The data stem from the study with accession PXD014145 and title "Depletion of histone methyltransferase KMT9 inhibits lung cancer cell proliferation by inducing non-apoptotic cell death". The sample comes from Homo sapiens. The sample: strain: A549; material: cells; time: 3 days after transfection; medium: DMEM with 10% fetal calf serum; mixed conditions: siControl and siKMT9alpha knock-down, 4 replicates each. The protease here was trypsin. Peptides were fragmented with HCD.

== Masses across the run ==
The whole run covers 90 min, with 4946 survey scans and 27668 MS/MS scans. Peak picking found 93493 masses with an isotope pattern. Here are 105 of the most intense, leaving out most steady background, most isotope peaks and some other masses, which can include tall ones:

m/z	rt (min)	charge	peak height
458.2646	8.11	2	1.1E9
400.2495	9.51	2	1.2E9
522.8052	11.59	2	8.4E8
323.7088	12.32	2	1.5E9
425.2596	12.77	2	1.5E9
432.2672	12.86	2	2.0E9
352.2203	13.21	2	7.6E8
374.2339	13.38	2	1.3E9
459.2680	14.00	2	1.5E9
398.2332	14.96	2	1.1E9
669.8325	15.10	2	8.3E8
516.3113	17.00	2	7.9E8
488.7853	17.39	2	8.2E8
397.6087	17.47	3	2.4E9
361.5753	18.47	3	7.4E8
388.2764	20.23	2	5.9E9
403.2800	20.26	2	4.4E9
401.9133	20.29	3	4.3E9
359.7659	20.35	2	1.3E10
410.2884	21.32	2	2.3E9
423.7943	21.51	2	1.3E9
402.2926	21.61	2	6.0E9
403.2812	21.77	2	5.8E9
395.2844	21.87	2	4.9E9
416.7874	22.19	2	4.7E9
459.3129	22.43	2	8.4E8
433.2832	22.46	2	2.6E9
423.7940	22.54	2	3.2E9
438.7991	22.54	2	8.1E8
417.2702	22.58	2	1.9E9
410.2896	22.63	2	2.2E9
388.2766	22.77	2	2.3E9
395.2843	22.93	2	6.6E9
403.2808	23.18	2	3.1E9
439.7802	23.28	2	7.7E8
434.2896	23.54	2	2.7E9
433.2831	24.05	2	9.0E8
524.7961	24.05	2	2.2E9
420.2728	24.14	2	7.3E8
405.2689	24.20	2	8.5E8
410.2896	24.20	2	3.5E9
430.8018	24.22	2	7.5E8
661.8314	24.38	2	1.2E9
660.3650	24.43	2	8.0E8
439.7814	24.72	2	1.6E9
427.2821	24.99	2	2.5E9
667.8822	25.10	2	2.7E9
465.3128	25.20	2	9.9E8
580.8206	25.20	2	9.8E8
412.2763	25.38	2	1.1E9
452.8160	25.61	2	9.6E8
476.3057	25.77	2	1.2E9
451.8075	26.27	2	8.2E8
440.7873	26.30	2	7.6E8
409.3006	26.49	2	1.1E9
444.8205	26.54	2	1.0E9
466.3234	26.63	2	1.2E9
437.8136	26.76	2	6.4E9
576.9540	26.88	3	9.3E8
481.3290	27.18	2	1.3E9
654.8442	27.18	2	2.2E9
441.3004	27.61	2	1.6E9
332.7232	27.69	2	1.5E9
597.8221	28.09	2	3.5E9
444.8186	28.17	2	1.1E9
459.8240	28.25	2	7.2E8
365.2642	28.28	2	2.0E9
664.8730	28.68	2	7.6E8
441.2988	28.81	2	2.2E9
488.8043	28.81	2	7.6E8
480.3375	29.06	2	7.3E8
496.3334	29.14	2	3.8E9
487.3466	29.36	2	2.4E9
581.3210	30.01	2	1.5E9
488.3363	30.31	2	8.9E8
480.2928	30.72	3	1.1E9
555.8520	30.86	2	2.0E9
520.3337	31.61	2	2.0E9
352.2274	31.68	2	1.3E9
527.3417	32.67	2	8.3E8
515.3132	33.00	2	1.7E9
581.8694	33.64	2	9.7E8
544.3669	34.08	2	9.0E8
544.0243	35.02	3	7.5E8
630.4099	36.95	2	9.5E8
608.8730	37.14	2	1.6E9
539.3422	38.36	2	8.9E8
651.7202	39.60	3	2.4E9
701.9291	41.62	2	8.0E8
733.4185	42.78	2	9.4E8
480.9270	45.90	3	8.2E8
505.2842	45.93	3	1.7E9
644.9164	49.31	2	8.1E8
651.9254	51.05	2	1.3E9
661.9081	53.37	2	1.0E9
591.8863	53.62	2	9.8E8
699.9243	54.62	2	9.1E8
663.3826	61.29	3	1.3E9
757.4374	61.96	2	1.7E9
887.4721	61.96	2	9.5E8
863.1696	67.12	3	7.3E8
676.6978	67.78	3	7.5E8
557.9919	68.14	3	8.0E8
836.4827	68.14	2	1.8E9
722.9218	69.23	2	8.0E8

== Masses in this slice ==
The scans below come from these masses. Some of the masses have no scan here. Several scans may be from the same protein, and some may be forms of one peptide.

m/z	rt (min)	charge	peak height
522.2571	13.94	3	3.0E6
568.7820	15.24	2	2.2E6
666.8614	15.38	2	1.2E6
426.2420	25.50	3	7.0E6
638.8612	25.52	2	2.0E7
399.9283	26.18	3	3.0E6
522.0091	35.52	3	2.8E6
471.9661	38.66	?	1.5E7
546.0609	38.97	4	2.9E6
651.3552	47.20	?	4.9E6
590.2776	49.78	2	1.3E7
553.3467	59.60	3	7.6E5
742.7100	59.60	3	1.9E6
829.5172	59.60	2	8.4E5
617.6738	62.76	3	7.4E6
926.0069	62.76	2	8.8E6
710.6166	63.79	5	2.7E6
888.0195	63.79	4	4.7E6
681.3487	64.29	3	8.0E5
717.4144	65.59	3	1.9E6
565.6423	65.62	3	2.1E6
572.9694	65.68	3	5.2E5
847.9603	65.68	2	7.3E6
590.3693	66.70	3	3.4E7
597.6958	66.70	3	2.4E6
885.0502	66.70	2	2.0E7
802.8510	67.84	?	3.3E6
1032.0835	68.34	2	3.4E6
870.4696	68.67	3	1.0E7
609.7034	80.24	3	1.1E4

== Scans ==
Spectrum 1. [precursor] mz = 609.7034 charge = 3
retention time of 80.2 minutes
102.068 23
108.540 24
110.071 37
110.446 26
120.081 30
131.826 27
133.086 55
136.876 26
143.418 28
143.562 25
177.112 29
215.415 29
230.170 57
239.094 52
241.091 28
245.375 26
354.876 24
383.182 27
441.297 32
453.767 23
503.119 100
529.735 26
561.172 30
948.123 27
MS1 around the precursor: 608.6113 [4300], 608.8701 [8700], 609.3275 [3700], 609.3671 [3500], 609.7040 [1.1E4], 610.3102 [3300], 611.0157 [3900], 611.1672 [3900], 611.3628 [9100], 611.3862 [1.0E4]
Explained peaks: -
Peptide call: unassigned

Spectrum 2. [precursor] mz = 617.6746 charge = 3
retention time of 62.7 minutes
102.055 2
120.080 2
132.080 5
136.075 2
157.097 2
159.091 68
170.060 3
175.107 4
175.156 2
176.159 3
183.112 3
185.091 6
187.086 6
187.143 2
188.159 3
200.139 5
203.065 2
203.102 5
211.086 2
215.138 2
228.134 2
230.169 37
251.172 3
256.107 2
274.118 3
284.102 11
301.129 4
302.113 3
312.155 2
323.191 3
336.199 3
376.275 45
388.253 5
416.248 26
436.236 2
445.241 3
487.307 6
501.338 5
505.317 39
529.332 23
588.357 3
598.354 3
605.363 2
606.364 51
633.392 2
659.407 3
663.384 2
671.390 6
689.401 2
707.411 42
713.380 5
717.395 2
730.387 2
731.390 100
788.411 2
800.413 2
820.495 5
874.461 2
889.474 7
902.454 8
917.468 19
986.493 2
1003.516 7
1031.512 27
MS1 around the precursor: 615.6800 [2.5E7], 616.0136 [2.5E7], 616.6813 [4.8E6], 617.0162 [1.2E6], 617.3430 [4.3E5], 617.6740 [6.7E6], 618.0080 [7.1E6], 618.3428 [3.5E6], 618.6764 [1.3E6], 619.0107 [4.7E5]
Explained peaks: 376.28 [y1]; 505.32 [y2]; 606.36 [y3]; 707.41 [y4]; 820.50 [y5]; 416.25 [b1]; 529.33 [b2]; 731.39 [b4]; 917.47 [b5]; 1031.51 [b6]; 487.31 [y2-H2O]; 588.36 [y3-H2O]; 689.40 [y4-H2O]; 598.35 [b3-H2O]; 713.38 [b4-H2O]; 388.25 [a1]; 501.34 [a2]; 889.47 [a5]; 1003.52 [a6]; 175.11 [TT-CO internal]; 185.09 [TT-H2O internal]; 187.14 [LT-CO internal]; 200.14 [NL-CO internal]; 203.07 [SD internal]; 203.10 [TT internal]; 215.14 [LT internal]; 228.13 [NL internal]; 274.12 [DW-CO internal]; 301.13 [WN internal]; 302.11 [DW internal]; 102.06 [E immonium]; 159.09 [W immonium]; 230.17 [intact tag]
Peptide call: [TMT6plex]-WISDWNLTTEK[TMT6plex] [0.99]
Protein: Eukaryotic translation initiation factor 3 subunit M (EIF3M, Q7L2H7)

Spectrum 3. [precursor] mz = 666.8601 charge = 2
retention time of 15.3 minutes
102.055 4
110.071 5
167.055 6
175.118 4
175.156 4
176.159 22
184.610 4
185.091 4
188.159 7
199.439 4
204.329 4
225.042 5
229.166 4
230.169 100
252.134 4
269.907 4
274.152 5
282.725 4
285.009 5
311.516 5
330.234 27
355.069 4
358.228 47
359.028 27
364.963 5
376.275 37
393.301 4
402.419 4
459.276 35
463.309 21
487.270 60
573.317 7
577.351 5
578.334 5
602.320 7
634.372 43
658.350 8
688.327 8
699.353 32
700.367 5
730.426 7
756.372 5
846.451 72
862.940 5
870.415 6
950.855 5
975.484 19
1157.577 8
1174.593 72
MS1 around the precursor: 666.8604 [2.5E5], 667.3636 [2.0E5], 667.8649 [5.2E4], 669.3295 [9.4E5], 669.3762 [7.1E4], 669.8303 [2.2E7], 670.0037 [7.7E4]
Explained peaks: 376.28 [y1]; 463.31 [y2]; 577.35 [y3]; 634.37 [y4]; 846.45 [y6]; 358.23 [b1]; 487.27 [b2]; 699.35 [b4]; 756.37 [b5]; 870.42 [b6]; 330.23 [a1]; 459.28 [a2]; 658.35 [p-NH3²⁺]; 102.06 [E immonium]; 230.17 [intact tag]
Peptide call: [TMT6plex]-QEPN[Deamidated]GNSK[TMT6plex] [0.99]
Protein: Transmembrane protein 87A (TMEM87A, Q8NBN3)

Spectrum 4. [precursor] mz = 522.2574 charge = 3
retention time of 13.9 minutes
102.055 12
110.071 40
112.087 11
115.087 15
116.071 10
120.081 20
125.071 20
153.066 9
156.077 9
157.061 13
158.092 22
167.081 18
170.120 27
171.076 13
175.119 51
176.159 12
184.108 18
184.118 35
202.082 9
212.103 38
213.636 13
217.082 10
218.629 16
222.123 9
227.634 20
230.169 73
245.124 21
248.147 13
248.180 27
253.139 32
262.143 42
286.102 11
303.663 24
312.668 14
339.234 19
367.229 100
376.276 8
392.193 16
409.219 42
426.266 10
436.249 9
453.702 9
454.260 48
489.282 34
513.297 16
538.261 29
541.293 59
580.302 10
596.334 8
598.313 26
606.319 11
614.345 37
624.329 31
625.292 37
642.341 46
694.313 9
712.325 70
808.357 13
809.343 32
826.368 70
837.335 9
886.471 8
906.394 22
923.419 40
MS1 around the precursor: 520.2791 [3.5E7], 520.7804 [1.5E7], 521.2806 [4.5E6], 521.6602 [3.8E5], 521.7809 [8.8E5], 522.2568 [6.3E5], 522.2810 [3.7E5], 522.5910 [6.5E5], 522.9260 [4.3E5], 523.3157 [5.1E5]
Explained peaks: 175.12 [y1]; 409.22 [y3]; 538.26 [y4]; 625.29 [y5]; 712.33 [y6]; 826.37 [y7]; 923.42 [y8]; 367.23 [b1]; 184.12 [b1²⁺]; 454.26 [b2]; 227.63 [b2²⁺]; 541.29 [b3]; 642.34 [b4]; 158.09 [y1-NH3]; 245.12 [y2-NH3]; 392.19 [y3-NH3]; 694.31 [y6-H2O]; 808.36 [y7-H2O]; 809.34 [y7-NH3]; 906.39 [y8-NH3]; 453.70 [y8-NH3²⁺]; 436.25 [b2-H2O]; 218.63 [b2-H2O²⁺]; 262.14 [b3-H2O²⁺]; 624.33 [b4-H2O]; 312.67 [b4-H2O²⁺]; 339.23 [a1]; 426.27 [a2]; 513.30 [a3]; 614.35 [a4]; 184.11 [PN-CO internal]; 202.08 [NS internal]; 212.10 [PN internal]; 217.08 [SE internal]; 102.06 [E immonium]; 110.07 [H immonium]; 112.09 [R-NH3 immonium]; 120.08 [F immonium]; 230.17 [intact tag]
Peptide call: [TMT6plex]-HSSTPNSSEFSR [0.99]
Protein: Protein SREK1IP1 (SREK1IP1, Q8N9Q2)

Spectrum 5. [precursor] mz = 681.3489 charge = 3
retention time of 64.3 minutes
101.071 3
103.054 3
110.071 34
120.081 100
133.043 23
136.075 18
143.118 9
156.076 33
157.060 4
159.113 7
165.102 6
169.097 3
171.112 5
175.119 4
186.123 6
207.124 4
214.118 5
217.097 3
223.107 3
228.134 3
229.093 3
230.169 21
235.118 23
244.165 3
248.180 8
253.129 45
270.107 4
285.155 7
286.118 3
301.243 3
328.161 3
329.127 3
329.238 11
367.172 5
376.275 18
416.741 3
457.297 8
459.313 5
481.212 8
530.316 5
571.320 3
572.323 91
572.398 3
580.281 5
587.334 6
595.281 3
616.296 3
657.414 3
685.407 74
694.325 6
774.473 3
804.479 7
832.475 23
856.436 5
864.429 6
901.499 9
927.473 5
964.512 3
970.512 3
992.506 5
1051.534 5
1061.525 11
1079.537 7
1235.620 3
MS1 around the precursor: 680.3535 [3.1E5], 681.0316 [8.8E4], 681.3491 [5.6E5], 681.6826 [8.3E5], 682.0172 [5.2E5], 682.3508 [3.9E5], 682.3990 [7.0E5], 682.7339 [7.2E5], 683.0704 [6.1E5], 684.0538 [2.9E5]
Explained peaks: 156.08 [y1]; 253.13 [y2]; 367.17 [y3]; 481.21 [y4]; 580.28 [y5]; 694.33 [y6]; 864.43 [y8]; 329.24 [b1]; 457.30 [b2]; 572.32 [b3]; 685.41 [b4]; 832.48 [b5]; 992.51 [b6]; 1079.54 [b7]; 1235.62 [b9]; 235.12 [y2-H2O]; 1061.53 [b7-H2O]; 301.24 [a1]; 657.41 [a4]; 804.48 [a5]; 964.51 [a6]; 143.12 [GL-CO internal]; 171.11 [GL internal]; 186.12 [NV-CO internal]; 214.12 [NV internal]; 228.13 [LN internal]; 229.09 [NN internal]; 285.16 [GLN internal]; 328.16 [NVN internal]; 101.07 [Q immonium]; 110.07 [H immonium]; 120.08 [F immonium]; 133.04 [C(cam) immonium]; 230.17 [intact tag]
Peptide call: [TMT6plex]-VQDLFC[Carbamidomethyl]SVGLNVNNPH [0.99]
Protein: Structural maintenance of chromosomes protein 2 (SMC2, O95347)

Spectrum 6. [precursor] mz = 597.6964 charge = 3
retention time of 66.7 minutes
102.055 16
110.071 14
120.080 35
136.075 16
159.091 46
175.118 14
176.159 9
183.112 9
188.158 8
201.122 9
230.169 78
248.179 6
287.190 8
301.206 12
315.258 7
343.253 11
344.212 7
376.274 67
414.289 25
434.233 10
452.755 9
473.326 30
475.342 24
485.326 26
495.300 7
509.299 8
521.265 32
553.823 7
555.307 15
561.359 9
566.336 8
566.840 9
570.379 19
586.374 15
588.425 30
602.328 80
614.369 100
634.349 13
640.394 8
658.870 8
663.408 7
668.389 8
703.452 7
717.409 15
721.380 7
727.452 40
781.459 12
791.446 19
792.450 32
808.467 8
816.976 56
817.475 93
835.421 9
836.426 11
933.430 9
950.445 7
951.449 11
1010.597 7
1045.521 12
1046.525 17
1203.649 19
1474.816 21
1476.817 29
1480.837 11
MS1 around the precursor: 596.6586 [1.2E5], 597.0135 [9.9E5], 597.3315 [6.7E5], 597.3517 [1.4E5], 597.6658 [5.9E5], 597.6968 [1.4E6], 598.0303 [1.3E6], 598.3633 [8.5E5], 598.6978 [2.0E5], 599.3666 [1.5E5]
Explained peaks: 376.27 [y1]; 475.34 [y2]; 588.43 [y3]; 1010.60 [y7]; 287.19 [b1]; 344.21 [b2]; 555.31 [b4]; 668.39 [b5]; 1203.65 [b10]; 640.39 [a5]; 230.17 [intact tag]
Peptide call: [TMT6plex]-GGPNIITLADIVK[TMT6plex] and a sodium ion in place of a proton (+21.982 Da), position not fixed by the fragments [0.40]
Protein: Casein kinase II subunit alpha (CSNK2A1, P68400) (or a close relative), if the peptide is right

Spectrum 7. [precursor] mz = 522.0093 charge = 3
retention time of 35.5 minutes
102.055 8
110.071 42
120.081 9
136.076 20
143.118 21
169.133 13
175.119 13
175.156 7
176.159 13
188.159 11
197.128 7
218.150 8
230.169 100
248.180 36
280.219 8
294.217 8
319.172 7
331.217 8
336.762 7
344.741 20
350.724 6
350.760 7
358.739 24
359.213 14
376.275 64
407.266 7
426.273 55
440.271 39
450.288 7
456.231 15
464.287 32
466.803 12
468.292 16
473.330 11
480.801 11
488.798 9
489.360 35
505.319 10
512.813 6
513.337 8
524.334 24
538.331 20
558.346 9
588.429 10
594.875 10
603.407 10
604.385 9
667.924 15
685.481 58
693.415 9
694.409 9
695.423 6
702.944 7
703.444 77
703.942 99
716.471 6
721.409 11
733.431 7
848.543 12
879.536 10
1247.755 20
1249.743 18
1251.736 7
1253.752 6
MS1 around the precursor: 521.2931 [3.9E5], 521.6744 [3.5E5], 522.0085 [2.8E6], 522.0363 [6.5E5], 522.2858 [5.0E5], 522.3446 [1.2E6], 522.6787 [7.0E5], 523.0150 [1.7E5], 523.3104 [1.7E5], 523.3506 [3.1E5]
Explained peaks: 376.28 [y1]; 489.36 [y2]; 588.43 [y3]; 685.48 [y4]; 848.54 [y5]; 603.41 [y6²⁺]; 359.21 [b1]; 716.47 [b2]; 358.74 [b2²⁺]; 879.54 [b3]; 440.27 [b3²⁺]; 488.80 [b4²⁺]; 538.33 [b5²⁺]; 594.88 [b6²⁺]; 331.22 [a1]; 102.06 [E immonium]; 136.08 [Y immonium]; 230.17 [intact tag]
Peptide call: [TMT6plex]-EK[TMT6plex]YPVLK[TMT6plex] [0.99]
Protein: Zinc finger ZZ-type and EF-hand domain-containing protein 1 (ZZEF1, O43149)

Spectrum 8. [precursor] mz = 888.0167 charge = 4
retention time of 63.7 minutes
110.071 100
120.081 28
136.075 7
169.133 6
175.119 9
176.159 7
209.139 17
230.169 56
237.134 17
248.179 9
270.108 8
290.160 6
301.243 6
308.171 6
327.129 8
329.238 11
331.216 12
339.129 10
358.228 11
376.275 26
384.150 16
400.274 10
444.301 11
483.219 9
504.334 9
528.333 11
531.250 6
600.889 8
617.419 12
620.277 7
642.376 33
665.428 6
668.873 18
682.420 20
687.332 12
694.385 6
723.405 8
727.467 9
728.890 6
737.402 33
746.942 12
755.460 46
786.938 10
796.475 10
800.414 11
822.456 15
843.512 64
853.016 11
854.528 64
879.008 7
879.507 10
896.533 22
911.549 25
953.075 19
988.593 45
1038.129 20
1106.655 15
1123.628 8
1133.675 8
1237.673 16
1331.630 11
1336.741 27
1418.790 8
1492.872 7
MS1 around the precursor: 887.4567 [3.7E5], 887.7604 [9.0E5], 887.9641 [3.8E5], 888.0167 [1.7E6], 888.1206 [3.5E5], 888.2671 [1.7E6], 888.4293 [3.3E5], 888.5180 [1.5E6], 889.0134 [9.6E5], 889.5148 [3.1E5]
Explained peaks: 376.28 [y1]; 504.33 [y2]; 617.42 [y3]; 843.51 [y5]; 600.89 [y6²⁺]; 682.42 [y7²⁺]; 1492.87 [y8]; 746.94 [y8²⁺]; 796.48 [y9²⁺]; 853.02 [y10²⁺]; 896.53 [y11²⁺]; 953.08 [y12²⁺]; 988.59 [y13²⁺]; 1038.13 [y14²⁺]; 1106.66 [y15²⁺]; 329.24 [b1]; 400.27 [b2]; 528.33 [b3]; 642.38 [b4]; 755.46 [b5]; 854.53 [b6]; 911.55 [b7]; 1123.63 [b9]; 1237.67 [b10]; 1336.74 [b11]; 737.40 [b12²⁺]; 786.94 [b13²⁺]; 822.46 [b14²⁺]; 728.89 [b12-NH3²⁺]; 301.24 [a1]; 727.47 [a5]; 209.14 [VH-CO internal]; 237.13 [VH internal]; 270.11 [GPD internal]; 308.17 [HVA internal]; 327.13 [PDN internal]; 384.15 [GPDN internal]; 110.07 [H immonium]; 136.08 [Y immonium]; 230.17 [intact tag]
Peptide call: [TMT6plex]-VAQNLVGPDNVHVALSLVEYK[TMT6plex]PELQK[TMT6plex] with an M+1 precursor [0.99]
Protein: Structural maintenance of chromosomes protein 2 (SMC2, O95347)

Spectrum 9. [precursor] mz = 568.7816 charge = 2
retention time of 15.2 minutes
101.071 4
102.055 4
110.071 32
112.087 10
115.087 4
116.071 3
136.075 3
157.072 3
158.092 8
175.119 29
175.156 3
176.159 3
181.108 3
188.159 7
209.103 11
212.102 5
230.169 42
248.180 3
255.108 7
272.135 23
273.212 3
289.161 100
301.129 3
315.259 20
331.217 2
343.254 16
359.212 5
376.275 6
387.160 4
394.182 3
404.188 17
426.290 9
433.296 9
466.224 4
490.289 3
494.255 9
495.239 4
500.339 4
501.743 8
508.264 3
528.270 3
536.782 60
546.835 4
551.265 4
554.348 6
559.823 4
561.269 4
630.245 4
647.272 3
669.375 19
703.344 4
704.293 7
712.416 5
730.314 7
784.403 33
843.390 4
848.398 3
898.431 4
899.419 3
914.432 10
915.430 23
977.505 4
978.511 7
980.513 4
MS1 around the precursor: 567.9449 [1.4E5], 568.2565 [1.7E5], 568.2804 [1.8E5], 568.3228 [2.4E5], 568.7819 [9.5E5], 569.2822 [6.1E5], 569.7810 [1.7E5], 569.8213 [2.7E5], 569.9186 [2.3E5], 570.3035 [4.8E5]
Explained peaks: 175.12 [y1]; 289.16 [y2]; 404.19 [y3]; 647.27 [y5]; 343.25 [b1]; 490.29 [b2]; 848.40 [b5]; 158.09 [y1-NH3]; 272.14 [y2-NH3]; 387.16 [y3-NH3]; 630.25 [y5-NH3]; 730.31 [y6-CH4SO]; 426.29 [b2-CH4SO]; 554.35 [b3-CH4SO]; 669.38 [b4-CH4SO]; 784.40 [b5-CH4SO]; 315.26 [a1]; 536.78 [p-CH4SO²⁺]; 101.07 [Q immonium]; 112.09 [R-NH3 immonium]; 230.17 [intact tag]
Peptide call: [TMT6plex]-LM[Oxidation]QDDNR [0.99]
Protein: Alpha-mannosidase 2 (MAN2A1, Q16706) (or a close relative)

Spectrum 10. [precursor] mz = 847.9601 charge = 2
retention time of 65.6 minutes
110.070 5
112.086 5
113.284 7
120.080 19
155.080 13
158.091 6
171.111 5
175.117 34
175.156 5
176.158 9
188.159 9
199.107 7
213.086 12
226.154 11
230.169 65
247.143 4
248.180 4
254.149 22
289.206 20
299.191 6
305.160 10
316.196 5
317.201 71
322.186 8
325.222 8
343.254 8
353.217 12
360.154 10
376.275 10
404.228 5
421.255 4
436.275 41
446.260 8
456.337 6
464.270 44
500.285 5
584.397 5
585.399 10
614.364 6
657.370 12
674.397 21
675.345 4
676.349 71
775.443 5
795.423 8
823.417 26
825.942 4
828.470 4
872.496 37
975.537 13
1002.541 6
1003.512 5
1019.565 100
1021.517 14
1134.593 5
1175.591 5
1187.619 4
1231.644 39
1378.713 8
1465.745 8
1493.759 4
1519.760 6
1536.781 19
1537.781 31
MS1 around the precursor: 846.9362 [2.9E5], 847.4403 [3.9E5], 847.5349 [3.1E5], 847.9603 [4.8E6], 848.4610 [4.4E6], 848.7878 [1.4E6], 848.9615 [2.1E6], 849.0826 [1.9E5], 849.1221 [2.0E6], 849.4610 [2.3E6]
Explained peaks: 175.12 [y1]; 322.19 [y2]; 421.26 [y3]; 674.40 [y6]; 775.44 [y7]; 872.50 [y8]; 1019.57 [y9]; 1134.59 [y10]; 1231.64 [y11]; 1378.71 [y12]; 317.20 [b1]; 464.27 [b2]; 676.35 [b4]; 823.42 [b5]; 1021.52 [b7]; 1175.59 [b9]; 158.09 [y1-NH3]; 305.16 [y2-NH3]; 404.23 [y3-NH3]; 657.37 [y6-NH3]; 1002.54 [y9-NH3]; 446.26 [b2-H2O]; 1003.51 [b7-H2O]; 289.21 [a1]; 436.28 [a2]; 795.42 [a5]; 155.08 [PG internal]; 171.11 [PT-CO internal]; 199.11 [PT internal]; 213.09 [PD internal]; 247.14 [VF internal]; 254.15 [PGV internal]; 353.22 [PGVV internal]; 360.15 [FPD internal]; 500.29 [PGVVF internal]; 112.09 [R-NH3 immonium]; 120.08 [F immonium]; 230.17 [intact tag]
Peptide call: [TMT6plex]-SFPDFPTPGVVFR [0.99]
Protein: Adenine phosphoribosyltransferase (APRT, P07741)

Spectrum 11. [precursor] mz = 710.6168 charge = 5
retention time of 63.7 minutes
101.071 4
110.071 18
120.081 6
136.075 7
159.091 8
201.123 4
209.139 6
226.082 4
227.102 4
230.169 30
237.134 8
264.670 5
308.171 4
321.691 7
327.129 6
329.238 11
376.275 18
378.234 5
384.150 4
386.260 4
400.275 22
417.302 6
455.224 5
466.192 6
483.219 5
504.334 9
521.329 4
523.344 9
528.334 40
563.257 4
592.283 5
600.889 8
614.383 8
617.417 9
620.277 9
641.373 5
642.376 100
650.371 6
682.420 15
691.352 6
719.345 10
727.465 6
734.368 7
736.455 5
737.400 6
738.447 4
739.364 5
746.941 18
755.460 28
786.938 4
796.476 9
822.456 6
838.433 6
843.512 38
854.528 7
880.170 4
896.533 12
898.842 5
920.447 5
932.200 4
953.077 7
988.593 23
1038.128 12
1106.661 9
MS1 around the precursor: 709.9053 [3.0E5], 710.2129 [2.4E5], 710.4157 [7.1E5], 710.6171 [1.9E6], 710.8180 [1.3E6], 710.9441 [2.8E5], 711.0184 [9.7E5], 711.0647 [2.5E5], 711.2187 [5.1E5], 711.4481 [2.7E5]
Explained peaks: 376.28 [y1]; 504.33 [y2]; 617.42 [y3]; 843.51 [y5]; 600.89 [y6²⁺]; 682.42 [y7²⁺]; 746.94 [y8²⁺]; 796.48 [y9²⁺]; 896.53 [y11²⁺]; 953.08 [y12²⁺]; 988.59 [y13²⁺]; 1038.13 [y14²⁺]; 1106.66 [y15²⁺]; 898.84 [y20³⁺]; 329.24 [b1]; 400.28 [b2]; 528.33 [b3]; 642.38 [b4]; 755.46 [b5]; 854.53 [b6]; 737.40 [b12²⁺]; 786.94 [b13²⁺]; 822.46 [b14²⁺]; 614.38 [a4]; 727.47 [a5]; 201.12 [LS internal]; 209.14 [VH-CO internal]; 227.10 [PE internal]; 237.13 [VH internal]; 308.17 [HVA internal]; 327.13 [PDN internal]; 384.15 [GPDN internal]; 521.33 [YK[TMT6plex] internal]; 563.26 [PDNVH internal]; 650.37 [EYK[TMT6plex] internal]; 101.07 [Q immonium]; 110.07 [H immonium]; 136.08 [Y immonium]; 230.17 [intact tag]
Peptide call: [TMT6plex]-VAQNLVGPDNVHVALSLVEYK[TMT6plex]PELQK[TMT6plex] with an M+1 precursor [0.99]
Protein: Structural maintenance of chromosomes protein 2 (SMC2, O95347)

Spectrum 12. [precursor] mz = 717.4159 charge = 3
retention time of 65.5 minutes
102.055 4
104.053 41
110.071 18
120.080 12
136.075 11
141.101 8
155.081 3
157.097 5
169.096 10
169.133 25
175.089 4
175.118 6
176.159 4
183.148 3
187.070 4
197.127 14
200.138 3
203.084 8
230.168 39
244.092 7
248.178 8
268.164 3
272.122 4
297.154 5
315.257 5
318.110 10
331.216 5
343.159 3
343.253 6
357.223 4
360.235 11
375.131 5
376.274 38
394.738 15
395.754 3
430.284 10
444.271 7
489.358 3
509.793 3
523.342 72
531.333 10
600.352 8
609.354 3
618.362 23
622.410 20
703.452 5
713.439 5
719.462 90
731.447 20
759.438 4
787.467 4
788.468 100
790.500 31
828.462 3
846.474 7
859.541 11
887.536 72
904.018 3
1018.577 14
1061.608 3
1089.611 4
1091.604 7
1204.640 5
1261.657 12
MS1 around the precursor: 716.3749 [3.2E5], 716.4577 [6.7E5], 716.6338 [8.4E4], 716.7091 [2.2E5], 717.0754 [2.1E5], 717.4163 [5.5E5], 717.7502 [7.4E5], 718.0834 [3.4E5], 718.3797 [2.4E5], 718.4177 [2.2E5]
Explained peaks: 376.27 [y1]; 523.34 [y2]; 622.41 [y3]; 719.46 [y4]; 360.24 [y4²⁺]; 790.50 [y5]; 395.75 [y5²⁺]; 1061.61 [y8]; 331.22 [b1]; 430.28 [b2]; 531.33 [b3]; 618.36 [b4]; 731.45 [b5]; 788.47 [b6]; 887.54 [b7]; 1018.58 [b8]; 1089.61 [b9]; 1204.64 [b10]; 1261.66 [b11]; 600.35 [b4-H2O]; 713.44 [b5-H2O]; 703.45 [a5]; 859.54 [a7]; 141.10 [AP-CO internal]; 157.10 [GV internal]; 169.10 [AP internal]; 169.13 [PV-CO internal]; 175.09 [MA-CO internal]; 187.07 [AD internal]; 197.13 [PV internal]; 203.08 [MA internal]; 244.09 [ADG internal]; 268.16 [VAP internal]; 272.12 [DGV internal]; 318.11 [MAD internal]; 343.16 [ADGV internal]; 375.13 [MADG internal]; 104.05 [M immonium]; 120.08 [F immonium]; 230.17 [intact tag]
Peptide call: [TMT6plex]-TVTSLGVMADGVAPVFK[TMT6plex] [0.99]
Protein: WW domain-binding protein 4 (WBP4, O75554)

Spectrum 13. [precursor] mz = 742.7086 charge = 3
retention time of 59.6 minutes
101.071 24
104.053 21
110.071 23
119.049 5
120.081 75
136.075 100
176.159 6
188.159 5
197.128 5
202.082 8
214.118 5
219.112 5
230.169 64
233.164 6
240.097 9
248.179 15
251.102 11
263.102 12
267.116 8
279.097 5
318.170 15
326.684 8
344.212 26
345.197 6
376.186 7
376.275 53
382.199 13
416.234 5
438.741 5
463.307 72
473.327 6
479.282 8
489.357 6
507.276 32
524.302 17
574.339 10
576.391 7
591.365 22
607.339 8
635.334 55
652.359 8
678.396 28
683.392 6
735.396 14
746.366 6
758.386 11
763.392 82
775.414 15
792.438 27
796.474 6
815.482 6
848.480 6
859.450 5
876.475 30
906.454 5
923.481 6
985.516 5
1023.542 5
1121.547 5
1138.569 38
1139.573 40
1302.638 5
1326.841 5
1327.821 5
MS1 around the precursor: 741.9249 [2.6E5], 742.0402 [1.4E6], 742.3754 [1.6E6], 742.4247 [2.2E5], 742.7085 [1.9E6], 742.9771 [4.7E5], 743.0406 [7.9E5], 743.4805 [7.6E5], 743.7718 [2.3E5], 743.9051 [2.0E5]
Explained peaks: 376.28 [y1]; 463.31 [y2]; 591.37 [y3]; 678.40 [y4]; 792.44 [y5]; 923.48 [y6]; 344.21 [b1]; 507.28 [b2]; 635.33 [b3]; 763.39 [b4]; 876.48 [b5]; 1023.54 [b6]; 1138.57 [b7]; 574.34 [y3-NH3]; 775.41 [y5-NH3]; 906.45 [y6-NH3]; 746.37 [b4-NH3]; 859.45 [b5-NH3]; 1121.55 [b7-NH3]; 479.28 [a2]; 607.34 [a3]; 735.40 [a4]; 848.48 [a5]; 202.08 [NS internal]; 251.10 [DY-CO internal]; 263.10 [FD internal]; 279.10 [DY internal]; 376.19 [LFD internal]; 101.07 [Q immonium]; 104.05 [M immonium]; 120.08 [F immonium]; 136.08 [Y immonium]; 230.17 [intact tag]; 1139.57 [b7 isotope]
Peptide call: [TMT6plex]-NYQQLFDYMNSQSK[TMT6plex] with an M+2 precursor [0.99]
Protein: Alpha-mannosidase 2 (MAN2A1, Q16706)

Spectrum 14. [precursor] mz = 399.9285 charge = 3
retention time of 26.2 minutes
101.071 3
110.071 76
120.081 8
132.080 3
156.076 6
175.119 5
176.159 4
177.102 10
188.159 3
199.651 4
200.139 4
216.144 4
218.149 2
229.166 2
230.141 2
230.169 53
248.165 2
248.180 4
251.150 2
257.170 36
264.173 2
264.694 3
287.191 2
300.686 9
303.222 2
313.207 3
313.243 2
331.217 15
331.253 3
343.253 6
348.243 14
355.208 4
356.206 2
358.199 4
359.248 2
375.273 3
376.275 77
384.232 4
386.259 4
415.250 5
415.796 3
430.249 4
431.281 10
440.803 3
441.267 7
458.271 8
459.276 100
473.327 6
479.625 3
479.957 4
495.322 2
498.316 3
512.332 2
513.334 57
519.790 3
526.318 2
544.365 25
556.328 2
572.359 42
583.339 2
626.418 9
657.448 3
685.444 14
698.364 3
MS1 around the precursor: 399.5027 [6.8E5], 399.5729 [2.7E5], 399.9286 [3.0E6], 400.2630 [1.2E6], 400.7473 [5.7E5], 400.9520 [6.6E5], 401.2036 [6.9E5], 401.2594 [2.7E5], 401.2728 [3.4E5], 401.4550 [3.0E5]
Explained peaks: 376.28 [y1]; 513.33 [y2]; 257.17 [y2²⁺]; 626.42 [y3]; 459.28 [b3]; 572.36 [b4]; 685.44 [b5]; 359.25 [y1-NH3]; 495.32 [y2-H2O]; 441.27 [b3-H2O]; 431.28 [a3]; 544.37 [a4]; 657.45 [a5]; 251.15 [LH internal]; 110.07 [H immonium]; 230.17 [intact tag]
Peptide call: [TMT6plex]-SAALLHK[TMT6plex] [0.85]
Protein: Zinc finger ZZ-type and EF-hand domain-containing protein 1 (ZZEF1, O43149)

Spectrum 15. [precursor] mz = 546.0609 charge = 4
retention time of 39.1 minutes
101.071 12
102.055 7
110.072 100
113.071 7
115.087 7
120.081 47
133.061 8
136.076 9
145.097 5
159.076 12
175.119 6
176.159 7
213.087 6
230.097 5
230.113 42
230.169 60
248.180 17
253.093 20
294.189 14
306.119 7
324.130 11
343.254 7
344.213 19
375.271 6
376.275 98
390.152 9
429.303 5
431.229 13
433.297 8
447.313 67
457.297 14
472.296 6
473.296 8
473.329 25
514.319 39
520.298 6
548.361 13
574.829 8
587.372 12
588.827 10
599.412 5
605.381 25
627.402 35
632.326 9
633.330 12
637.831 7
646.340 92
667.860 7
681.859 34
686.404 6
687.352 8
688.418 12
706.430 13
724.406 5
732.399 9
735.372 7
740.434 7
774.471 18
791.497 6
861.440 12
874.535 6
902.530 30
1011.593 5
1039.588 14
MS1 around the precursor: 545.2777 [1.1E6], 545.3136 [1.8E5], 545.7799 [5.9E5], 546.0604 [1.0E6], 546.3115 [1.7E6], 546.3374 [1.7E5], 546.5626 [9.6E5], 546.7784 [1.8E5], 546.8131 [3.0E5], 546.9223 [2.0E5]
Explained peaks: 376.28 [y1]; 447.31 [y2]; 548.36 [y3]; 605.38 [y4]; 706.43 [y5]; 344.21 [b1]; 457.30 [b2]; 514.32 [b3]; 627.40 [b4]; 774.47 [b5]; 902.53 [b6]; 1039.59 [b7]; 520.30 [b7²⁺]; 588.83 [b8²⁺]; 646.34 [b9²⁺]; 431.23 [b9³⁺]; 681.86 [b10²⁺]; 587.37 [y4-H2O]; 294.19 [y4-H2O²⁺]; 688.42 [y5-H2O]; 637.83 [b9-NH3²⁺]; 429.30 [a2]; 599.41 [a4]; 874.54 [a6]; 1011.59 [a7]; 159.08 [TG internal]; 230.11 [GTA internal]; 253.09 [HD internal]; 324.13 [HDA internal]; 390.15 [HHD internal]; 101.07 [Q immonium]; 110.07 [H immonium]; 120.08 [F immonium]; 230.17 [intact tag]
Peptide call: [TMT6plex]-NLGLFQHHDAITGTAK[TMT6plex] [0.99]
Protein: Alpha-mannosidase 2 (MAN2A1, Q16706)

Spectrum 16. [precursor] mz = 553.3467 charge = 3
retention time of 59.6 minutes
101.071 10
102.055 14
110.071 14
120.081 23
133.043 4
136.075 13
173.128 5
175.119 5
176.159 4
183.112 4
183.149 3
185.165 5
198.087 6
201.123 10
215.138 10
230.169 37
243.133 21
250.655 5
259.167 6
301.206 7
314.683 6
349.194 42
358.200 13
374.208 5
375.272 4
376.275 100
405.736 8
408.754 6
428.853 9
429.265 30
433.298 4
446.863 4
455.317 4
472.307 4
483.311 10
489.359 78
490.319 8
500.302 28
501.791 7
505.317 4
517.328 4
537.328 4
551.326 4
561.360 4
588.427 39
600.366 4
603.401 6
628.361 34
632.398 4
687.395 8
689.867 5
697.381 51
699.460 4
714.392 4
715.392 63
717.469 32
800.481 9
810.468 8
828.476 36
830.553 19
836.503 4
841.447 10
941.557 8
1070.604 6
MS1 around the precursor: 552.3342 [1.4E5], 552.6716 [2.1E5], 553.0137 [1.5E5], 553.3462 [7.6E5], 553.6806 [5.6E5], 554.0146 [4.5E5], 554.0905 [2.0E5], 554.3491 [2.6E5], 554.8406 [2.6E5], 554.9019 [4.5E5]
Explained peaks: 376.28 [y1]; 489.36 [y2]; 588.43 [y3]; 717.47 [y4]; 830.55 [y5]; 301.21 [b1]; 429.27 [b2]; 500.30 [b3]; 628.36 [b4]; 715.39 [b5]; 828.48 [b6]; 941.56 [b7]; 1070.60 [b8]; 699.46 [y4-H2O]; 697.38 [b5-H2O]; 810.47 [b6-H2O]; 472.31 [a3]; 600.37 [a4]; 687.40 [a5]; 800.48 [a6]; 173.13 [SI-CO internal]; 183.11 [SI-H2O internal]; 201.12 [SI internal]; 215.14 [LE-CO internal]; 243.13 [LE internal]; 101.07 [Q immonium]; 102.06 [E immonium]; 230.17 [intact tag]
Peptide call: [TMT6plex]-AQAQSILEVLK[TMT6plex] [0.99]
Protein: Zinc finger ZZ-type and EF-hand domain-containing protein 1 (ZZEF1, O43149)

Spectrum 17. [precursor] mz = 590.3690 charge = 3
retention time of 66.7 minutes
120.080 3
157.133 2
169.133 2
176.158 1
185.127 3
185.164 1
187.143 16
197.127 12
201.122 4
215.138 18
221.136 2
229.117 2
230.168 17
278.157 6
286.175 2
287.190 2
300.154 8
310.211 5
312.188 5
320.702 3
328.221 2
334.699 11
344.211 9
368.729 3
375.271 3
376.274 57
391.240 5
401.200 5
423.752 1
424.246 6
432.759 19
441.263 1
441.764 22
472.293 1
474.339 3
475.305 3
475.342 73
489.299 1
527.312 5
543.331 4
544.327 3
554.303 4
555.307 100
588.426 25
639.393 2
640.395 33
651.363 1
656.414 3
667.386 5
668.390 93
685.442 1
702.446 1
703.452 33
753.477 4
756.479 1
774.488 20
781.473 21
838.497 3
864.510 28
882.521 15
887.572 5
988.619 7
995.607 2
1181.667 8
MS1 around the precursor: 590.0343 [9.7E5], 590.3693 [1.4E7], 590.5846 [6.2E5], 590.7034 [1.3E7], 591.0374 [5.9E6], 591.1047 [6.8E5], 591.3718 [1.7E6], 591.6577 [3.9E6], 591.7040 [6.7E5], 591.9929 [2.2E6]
Explained peaks: 376.27 [y1]; 475.34 [y2]; 588.43 [y3]; 703.45 [y4]; 774.49 [y5]; 887.57 [y6]; 988.62 [y7]; 287.19 [b1]; 344.21 [b2]; 441.26 [b3]; 555.31 [b4]; 668.39 [b5]; 781.47 [b6]; 882.52 [b7]; 995.61 [b8]; 1181.67 [b10]; 685.44 [y4-H2O]; 756.48 [y5-H2O]; 651.36 [b5-NH3]; 864.51 [b7-H2O]; 527.31 [a4]; 640.40 [a5]; 753.48 [a6]; 157.13 [LA-CO internal]; 185.13 [LA internal]; 187.14 [IT-CO internal]; 197.13 [IT-H2O internal]; 201.12 [DI-CO internal]; 215.14 [IT internal]; 229.12 [DI internal]; 286.18 [TLA internal]; 300.15 [LAD internal]; 310.21 [IIT-H2O internal]; 328.22 [IIT internal]; 401.20 [TLAD internal]; 230.17 [intact tag]
Peptide call: [TMT6plex]-GGPNIITLADIVK[TMT6plex] [0.99]
Protein: Casein kinase II subunit alpha (CSNK2A1, P68400) (or a close relative)

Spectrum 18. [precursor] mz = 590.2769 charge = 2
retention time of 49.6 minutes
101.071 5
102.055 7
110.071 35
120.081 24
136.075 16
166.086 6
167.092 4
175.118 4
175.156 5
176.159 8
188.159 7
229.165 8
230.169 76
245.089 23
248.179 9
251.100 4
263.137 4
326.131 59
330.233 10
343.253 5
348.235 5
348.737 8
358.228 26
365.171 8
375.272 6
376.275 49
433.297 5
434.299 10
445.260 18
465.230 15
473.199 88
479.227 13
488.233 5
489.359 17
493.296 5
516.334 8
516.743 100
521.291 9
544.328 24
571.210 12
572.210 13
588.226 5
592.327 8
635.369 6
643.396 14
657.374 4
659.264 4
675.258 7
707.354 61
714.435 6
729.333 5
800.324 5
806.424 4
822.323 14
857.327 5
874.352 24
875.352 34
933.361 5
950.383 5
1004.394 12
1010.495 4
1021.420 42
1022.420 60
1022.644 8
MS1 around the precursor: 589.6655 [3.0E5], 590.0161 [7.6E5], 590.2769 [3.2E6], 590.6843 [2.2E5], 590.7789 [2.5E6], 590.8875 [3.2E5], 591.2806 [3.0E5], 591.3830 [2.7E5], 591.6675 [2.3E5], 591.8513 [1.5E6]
Explained peaks: 166.09 [y1]; 473.20 [y4]; 588.23 [y5]; 659.26 [y6]; 822.32 [y7]; 358.23 [b1]; 521.29 [b2]; 592.33 [b3]; 707.35 [b4]; 806.42 [b5]; 330.23 [a1]; 493.30 [a2]; 101.07 [Q immonium]; 120.08 [F immonium]; 136.08 [Y immonium]; 230.17 [intact tag]
Peptide call: [TMT6plex]-QYADVEGF, carrying a sodium ion in place of a proton (+21.982 Da) at an undetermined site [0.90]
Protein: Isoform 2 of Heterogeneous nuclear ribonucleoprotein K (HNRNPK, P61978-2) (or a close relative)

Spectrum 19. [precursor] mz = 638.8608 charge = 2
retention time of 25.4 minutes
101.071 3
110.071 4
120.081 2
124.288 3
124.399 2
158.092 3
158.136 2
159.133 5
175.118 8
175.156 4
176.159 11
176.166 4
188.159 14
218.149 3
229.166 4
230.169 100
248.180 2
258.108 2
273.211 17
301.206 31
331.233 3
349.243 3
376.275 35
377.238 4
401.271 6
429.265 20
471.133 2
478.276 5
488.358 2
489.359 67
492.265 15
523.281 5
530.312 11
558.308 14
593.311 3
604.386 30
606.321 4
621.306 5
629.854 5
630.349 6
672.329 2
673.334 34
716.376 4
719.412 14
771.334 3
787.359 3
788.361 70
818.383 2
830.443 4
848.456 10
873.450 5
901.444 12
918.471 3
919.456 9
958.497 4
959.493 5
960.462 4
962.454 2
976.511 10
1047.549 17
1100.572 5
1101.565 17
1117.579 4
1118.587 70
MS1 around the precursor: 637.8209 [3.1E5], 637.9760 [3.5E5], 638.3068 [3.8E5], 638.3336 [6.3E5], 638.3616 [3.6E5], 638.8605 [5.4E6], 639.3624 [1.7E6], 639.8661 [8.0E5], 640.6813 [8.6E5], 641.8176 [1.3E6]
Explained peaks: 376.28 [y1]; 489.36 [y2]; 604.39 [y3]; 719.41 [y4]; 848.46 [y5]; 976.51 [y6]; 301.21 [b1]; 429.27 [b2]; 558.31 [b3]; 673.33 [b4]; 788.36 [b5]; 901.44 [b6]; 830.44 [y5-H2O]; 958.50 [y6-H2O]; 959.49 [y6-NH3]; 771.33 [b5-NH3]; 273.21 [a1]; 401.27 [a2]; 530.31 [a3]; 873.45 [a6]; 629.85 [p-H2O²⁺]; 630.35 [p-NH3²⁺]; 258.11 [QE internal]; 101.07 [Q immonium]; 230.17 [intact tag]
Peptide call: [TMT6plex]-AQEDDLK[TMT6plex] [0.99]
Protein: Transmembrane protein 87A (TMEM87A, Q8NBN3)

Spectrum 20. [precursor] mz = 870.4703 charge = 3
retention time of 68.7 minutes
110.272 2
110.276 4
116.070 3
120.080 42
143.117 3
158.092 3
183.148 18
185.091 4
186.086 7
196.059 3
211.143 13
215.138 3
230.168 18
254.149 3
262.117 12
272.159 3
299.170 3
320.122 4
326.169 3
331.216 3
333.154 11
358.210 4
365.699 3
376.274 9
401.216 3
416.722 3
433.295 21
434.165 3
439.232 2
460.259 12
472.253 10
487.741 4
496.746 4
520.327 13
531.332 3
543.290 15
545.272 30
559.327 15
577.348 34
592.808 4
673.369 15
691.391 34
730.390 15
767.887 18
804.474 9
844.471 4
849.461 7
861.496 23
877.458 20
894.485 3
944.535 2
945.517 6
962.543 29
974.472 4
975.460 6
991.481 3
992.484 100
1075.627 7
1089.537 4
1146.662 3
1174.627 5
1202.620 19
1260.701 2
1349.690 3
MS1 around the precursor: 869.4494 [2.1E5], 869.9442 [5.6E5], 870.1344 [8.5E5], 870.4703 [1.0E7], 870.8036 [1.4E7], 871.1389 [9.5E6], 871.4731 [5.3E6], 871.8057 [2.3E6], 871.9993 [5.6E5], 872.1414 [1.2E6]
Explained peaks: 376.27 [y1]; 433.30 [y2]; 520.33 [y3]; 577.35 [y4]; 691.39 [y5]; 804.47 [y6]; 861.50 [y7]; 962.54 [y8]; 1075.63 [y9]; 1146.66 [y10]; 1260.70 [y11]; 331.22 [b1]; 460.26 [b2]; 559.33 [b3]; 673.37 [b4]; 730.39 [b5]; 877.46 [b6]; 992.48 [b7]; 1089.54 [b8]; 1202.62 [b9]; 1349.69 [b10]; 844.47 [y7-NH3]; 944.54 [y8-H2O]; 945.52 [y8-NH3]; 974.47 [b7-H2O]; 975.46 [b7-NH3]; 531.33 [a3]; 849.46 [a6]; 1174.63 [a9]; 158.09 [NA-CO internal]; 183.15 [PL-CO internal]; 186.09 [NA internal]; 211.14 [PL internal]; 215.14 [IT internal]; 254.15 [ITG-H2O internal]; 262.12 [FN internal]; 272.16 [ITG internal]; 299.17 [NAI internal]; 320.12 [GFD internal]; 326.17 [DPL internal]; 333.15 [FNA internal]; 358.21 [PLF internal]; 434.17 [NGFD internal]; 472.25 [PLFN internal]; 543.29 [PLFNA internal]; 120.08 [F immonium]; 230.17 [intact tag]
Peptide call: [TMT6plex]-TEVNGFDPLFNAITGLNGSGK[TMT6plex] [0.99]
Protein: Structural maintenance of chromosomes protein 2 (SMC2, O95347)

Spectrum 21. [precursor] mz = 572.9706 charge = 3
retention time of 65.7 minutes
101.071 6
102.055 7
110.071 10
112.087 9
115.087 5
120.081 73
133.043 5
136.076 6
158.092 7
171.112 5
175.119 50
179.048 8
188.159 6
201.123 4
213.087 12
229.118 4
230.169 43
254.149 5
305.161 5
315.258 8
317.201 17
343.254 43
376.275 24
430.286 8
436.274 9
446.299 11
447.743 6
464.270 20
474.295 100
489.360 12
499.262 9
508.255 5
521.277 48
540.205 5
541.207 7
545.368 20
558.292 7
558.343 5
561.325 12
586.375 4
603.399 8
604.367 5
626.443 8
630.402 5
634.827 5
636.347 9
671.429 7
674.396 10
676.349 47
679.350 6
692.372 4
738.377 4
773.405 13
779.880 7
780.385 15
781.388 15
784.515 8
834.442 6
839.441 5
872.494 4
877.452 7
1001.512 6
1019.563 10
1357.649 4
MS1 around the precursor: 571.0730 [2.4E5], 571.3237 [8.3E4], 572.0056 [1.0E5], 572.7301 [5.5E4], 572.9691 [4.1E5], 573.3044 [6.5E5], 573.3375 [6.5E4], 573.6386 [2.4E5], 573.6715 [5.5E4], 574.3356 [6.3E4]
Compared with scan 10, the neutral mass is about 21.98 Da heavier. Shared peaks include scan 10's b1, b2, y1, y6, y8 and y9.
Explained peaks: 175.12 [y1]; 674.40 [y6]; 872.49 [y8]; 1019.56 [y9]; 317.20 [b1]; 464.27 [b2]; 561.33 [b3]; 158.09 [y1-NH3]; 305.16 [y2-NH3]; 436.27 [a2]; 254.15 [PGV internal]; 112.09 [R-NH3 immonium]; 120.08 [F immonium]; 230.17 [intact tag]
Peptide call: [TMT6plex]-SFPDFPTPGVVFR with a sodium ion in place of a proton (+21.982 Da); the site is not settled [0.90]
Protein: Adenine phosphoribosyltransferase (APRT, P07741)

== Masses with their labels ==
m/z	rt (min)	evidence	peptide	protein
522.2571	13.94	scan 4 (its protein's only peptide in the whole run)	[TMT6plex]-HSSTPNSSEFSR	SREK1IP1 (rests on one peptide)
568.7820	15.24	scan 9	[TMT6plex]-LM[Oxidation]QDDNR	MAN2A1 (or a close relative)
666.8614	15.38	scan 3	[TMT6plex]-QEPN[Deamidated]GNSK[TMT6plex]	TMEM87A
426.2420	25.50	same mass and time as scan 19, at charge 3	[TMT6plex]-AQEDDLK[TMT6plex]	TMEM87A
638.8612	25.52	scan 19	[TMT6plex]-AQEDDLK[TMT6plex]	TMEM87A
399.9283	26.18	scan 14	[TMT6plex]-SAALLHK[TMT6plex]	ZZEF1
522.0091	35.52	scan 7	[TMT6plex]-EK[TMT6plex]YPVLK[TMT6plex]	ZZEF1
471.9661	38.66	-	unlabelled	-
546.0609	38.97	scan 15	[TMT6plex]-NLGLFQHHDAITGTAK[TMT6plex]	MAN2A1
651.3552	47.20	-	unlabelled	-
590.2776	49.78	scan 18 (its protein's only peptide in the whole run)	[TMT6plex]-QYADVEGF, carrying a sodium ion in place of a proton (+21.982 Da) at an undetermined site	HNRNPK (or a close relative) (rests on one peptide)
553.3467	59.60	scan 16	[TMT6plex]-AQAQSILEVLK[TMT6plex]	ZZEF1
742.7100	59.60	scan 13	[TMT6plex]-NYQQLFDYMNSQSK[TMT6plex] with an M+2 precursor	MAN2A1
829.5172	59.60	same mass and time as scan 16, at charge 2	[TMT6plex]-AQAQSILEVLK[TMT6plex]	ZZEF1
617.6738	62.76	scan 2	[TMT6plex]-WISDWNLTTEK[TMT6plex]	EIF3M
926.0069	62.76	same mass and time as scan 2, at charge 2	[TMT6plex]-WISDWNLTTEK[TMT6plex]	EIF3M
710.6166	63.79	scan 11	[TMT6plex]-VAQNLVGPDNVHVALSLVEYK[TMT6plex]PELQK[TMT6plex] with an M+1 precursor	SMC2
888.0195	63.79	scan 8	[TMT6plex]-VAQNLVGPDNVHVALSLVEYK[TMT6plex]PELQK[TMT6plex] with an M+1 precursor	SMC2
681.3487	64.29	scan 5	[TMT6plex]-VQDLFC[Carbamidomethyl]SVGLNVNNPH	SMC2
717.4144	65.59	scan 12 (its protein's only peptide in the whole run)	[TMT6plex]-TVTSLGVMADGVAPVFK[TMT6plex]	WBP4 (rests on one peptide)
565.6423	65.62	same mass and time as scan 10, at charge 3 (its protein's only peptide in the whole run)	[TMT6plex]-SFPDFPTPGVVFR	APRT (rests on one peptide)
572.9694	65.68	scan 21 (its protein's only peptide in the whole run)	[TMT6plex]-SFPDFPTPGVVFR, carrying a sodium ion in place of a proton (+21.982 Da) at an undetermined site	APRT (rests on one peptide)
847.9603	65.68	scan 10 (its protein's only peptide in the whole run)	[TMT6plex]-SFPDFPTPGVVFR	APRT (rests on one peptide)
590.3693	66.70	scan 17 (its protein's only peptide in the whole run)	[TMT6plex]-GGPNIITLADIVK[TMT6plex]	CSNK2A1 (or a close relative) (rests on one peptide)
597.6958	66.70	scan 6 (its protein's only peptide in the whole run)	[TMT6plex]-GGPNIITLADIVK[TMT6plex] plus a sodium ion in place of a proton (+21.982 Da), site not determined (only a guess)	CSNK2A1 (or a close relative), if the peptide is right (rests on one peptide)
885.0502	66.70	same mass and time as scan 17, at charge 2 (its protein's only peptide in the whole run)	[TMT6plex]-GGPNIITLADIVK[TMT6plex]	CSNK2A1 (or a close relative) (rests on one peptide)
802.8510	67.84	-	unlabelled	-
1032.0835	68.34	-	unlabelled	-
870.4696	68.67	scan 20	[TMT6plex]-TEVNGFDPLFNAITGLNGSGK[TMT6plex]	SMC2
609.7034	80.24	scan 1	unlabelled	-

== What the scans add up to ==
- Scans 3 and 19: 2 peptides of Transmembrane protein 87A (TMEM87A, Q8NBN3). These scans cover residues 502-509 and 513-519 of its 555 residues.
- Scans 5, 8, 11 and 20: 3 peptides of Structural maintenance of chromosomes protein 2 (SMC2, O95347). These scans cover residues 18-38, 127-142 and 593-618 of its 1197 residues.
- Scans 7, 14 and 16: 3 peptides of Zinc finger ZZ-type and EF-hand domain-containing protein 1 (ZZEF1, O43149). These scans cover residues 1552-1558, 1583-1593 and 2587-2593 of its 2961 residues.
- Scans 9, 13 and 15: 3 peptides of Alpha-mannosidase 2 (MAN2A1, Q16706). These scans cover residues 441-454, 562-577 and 958-964 of its 1144 residues. 1 of the peptides could also come from a close relative.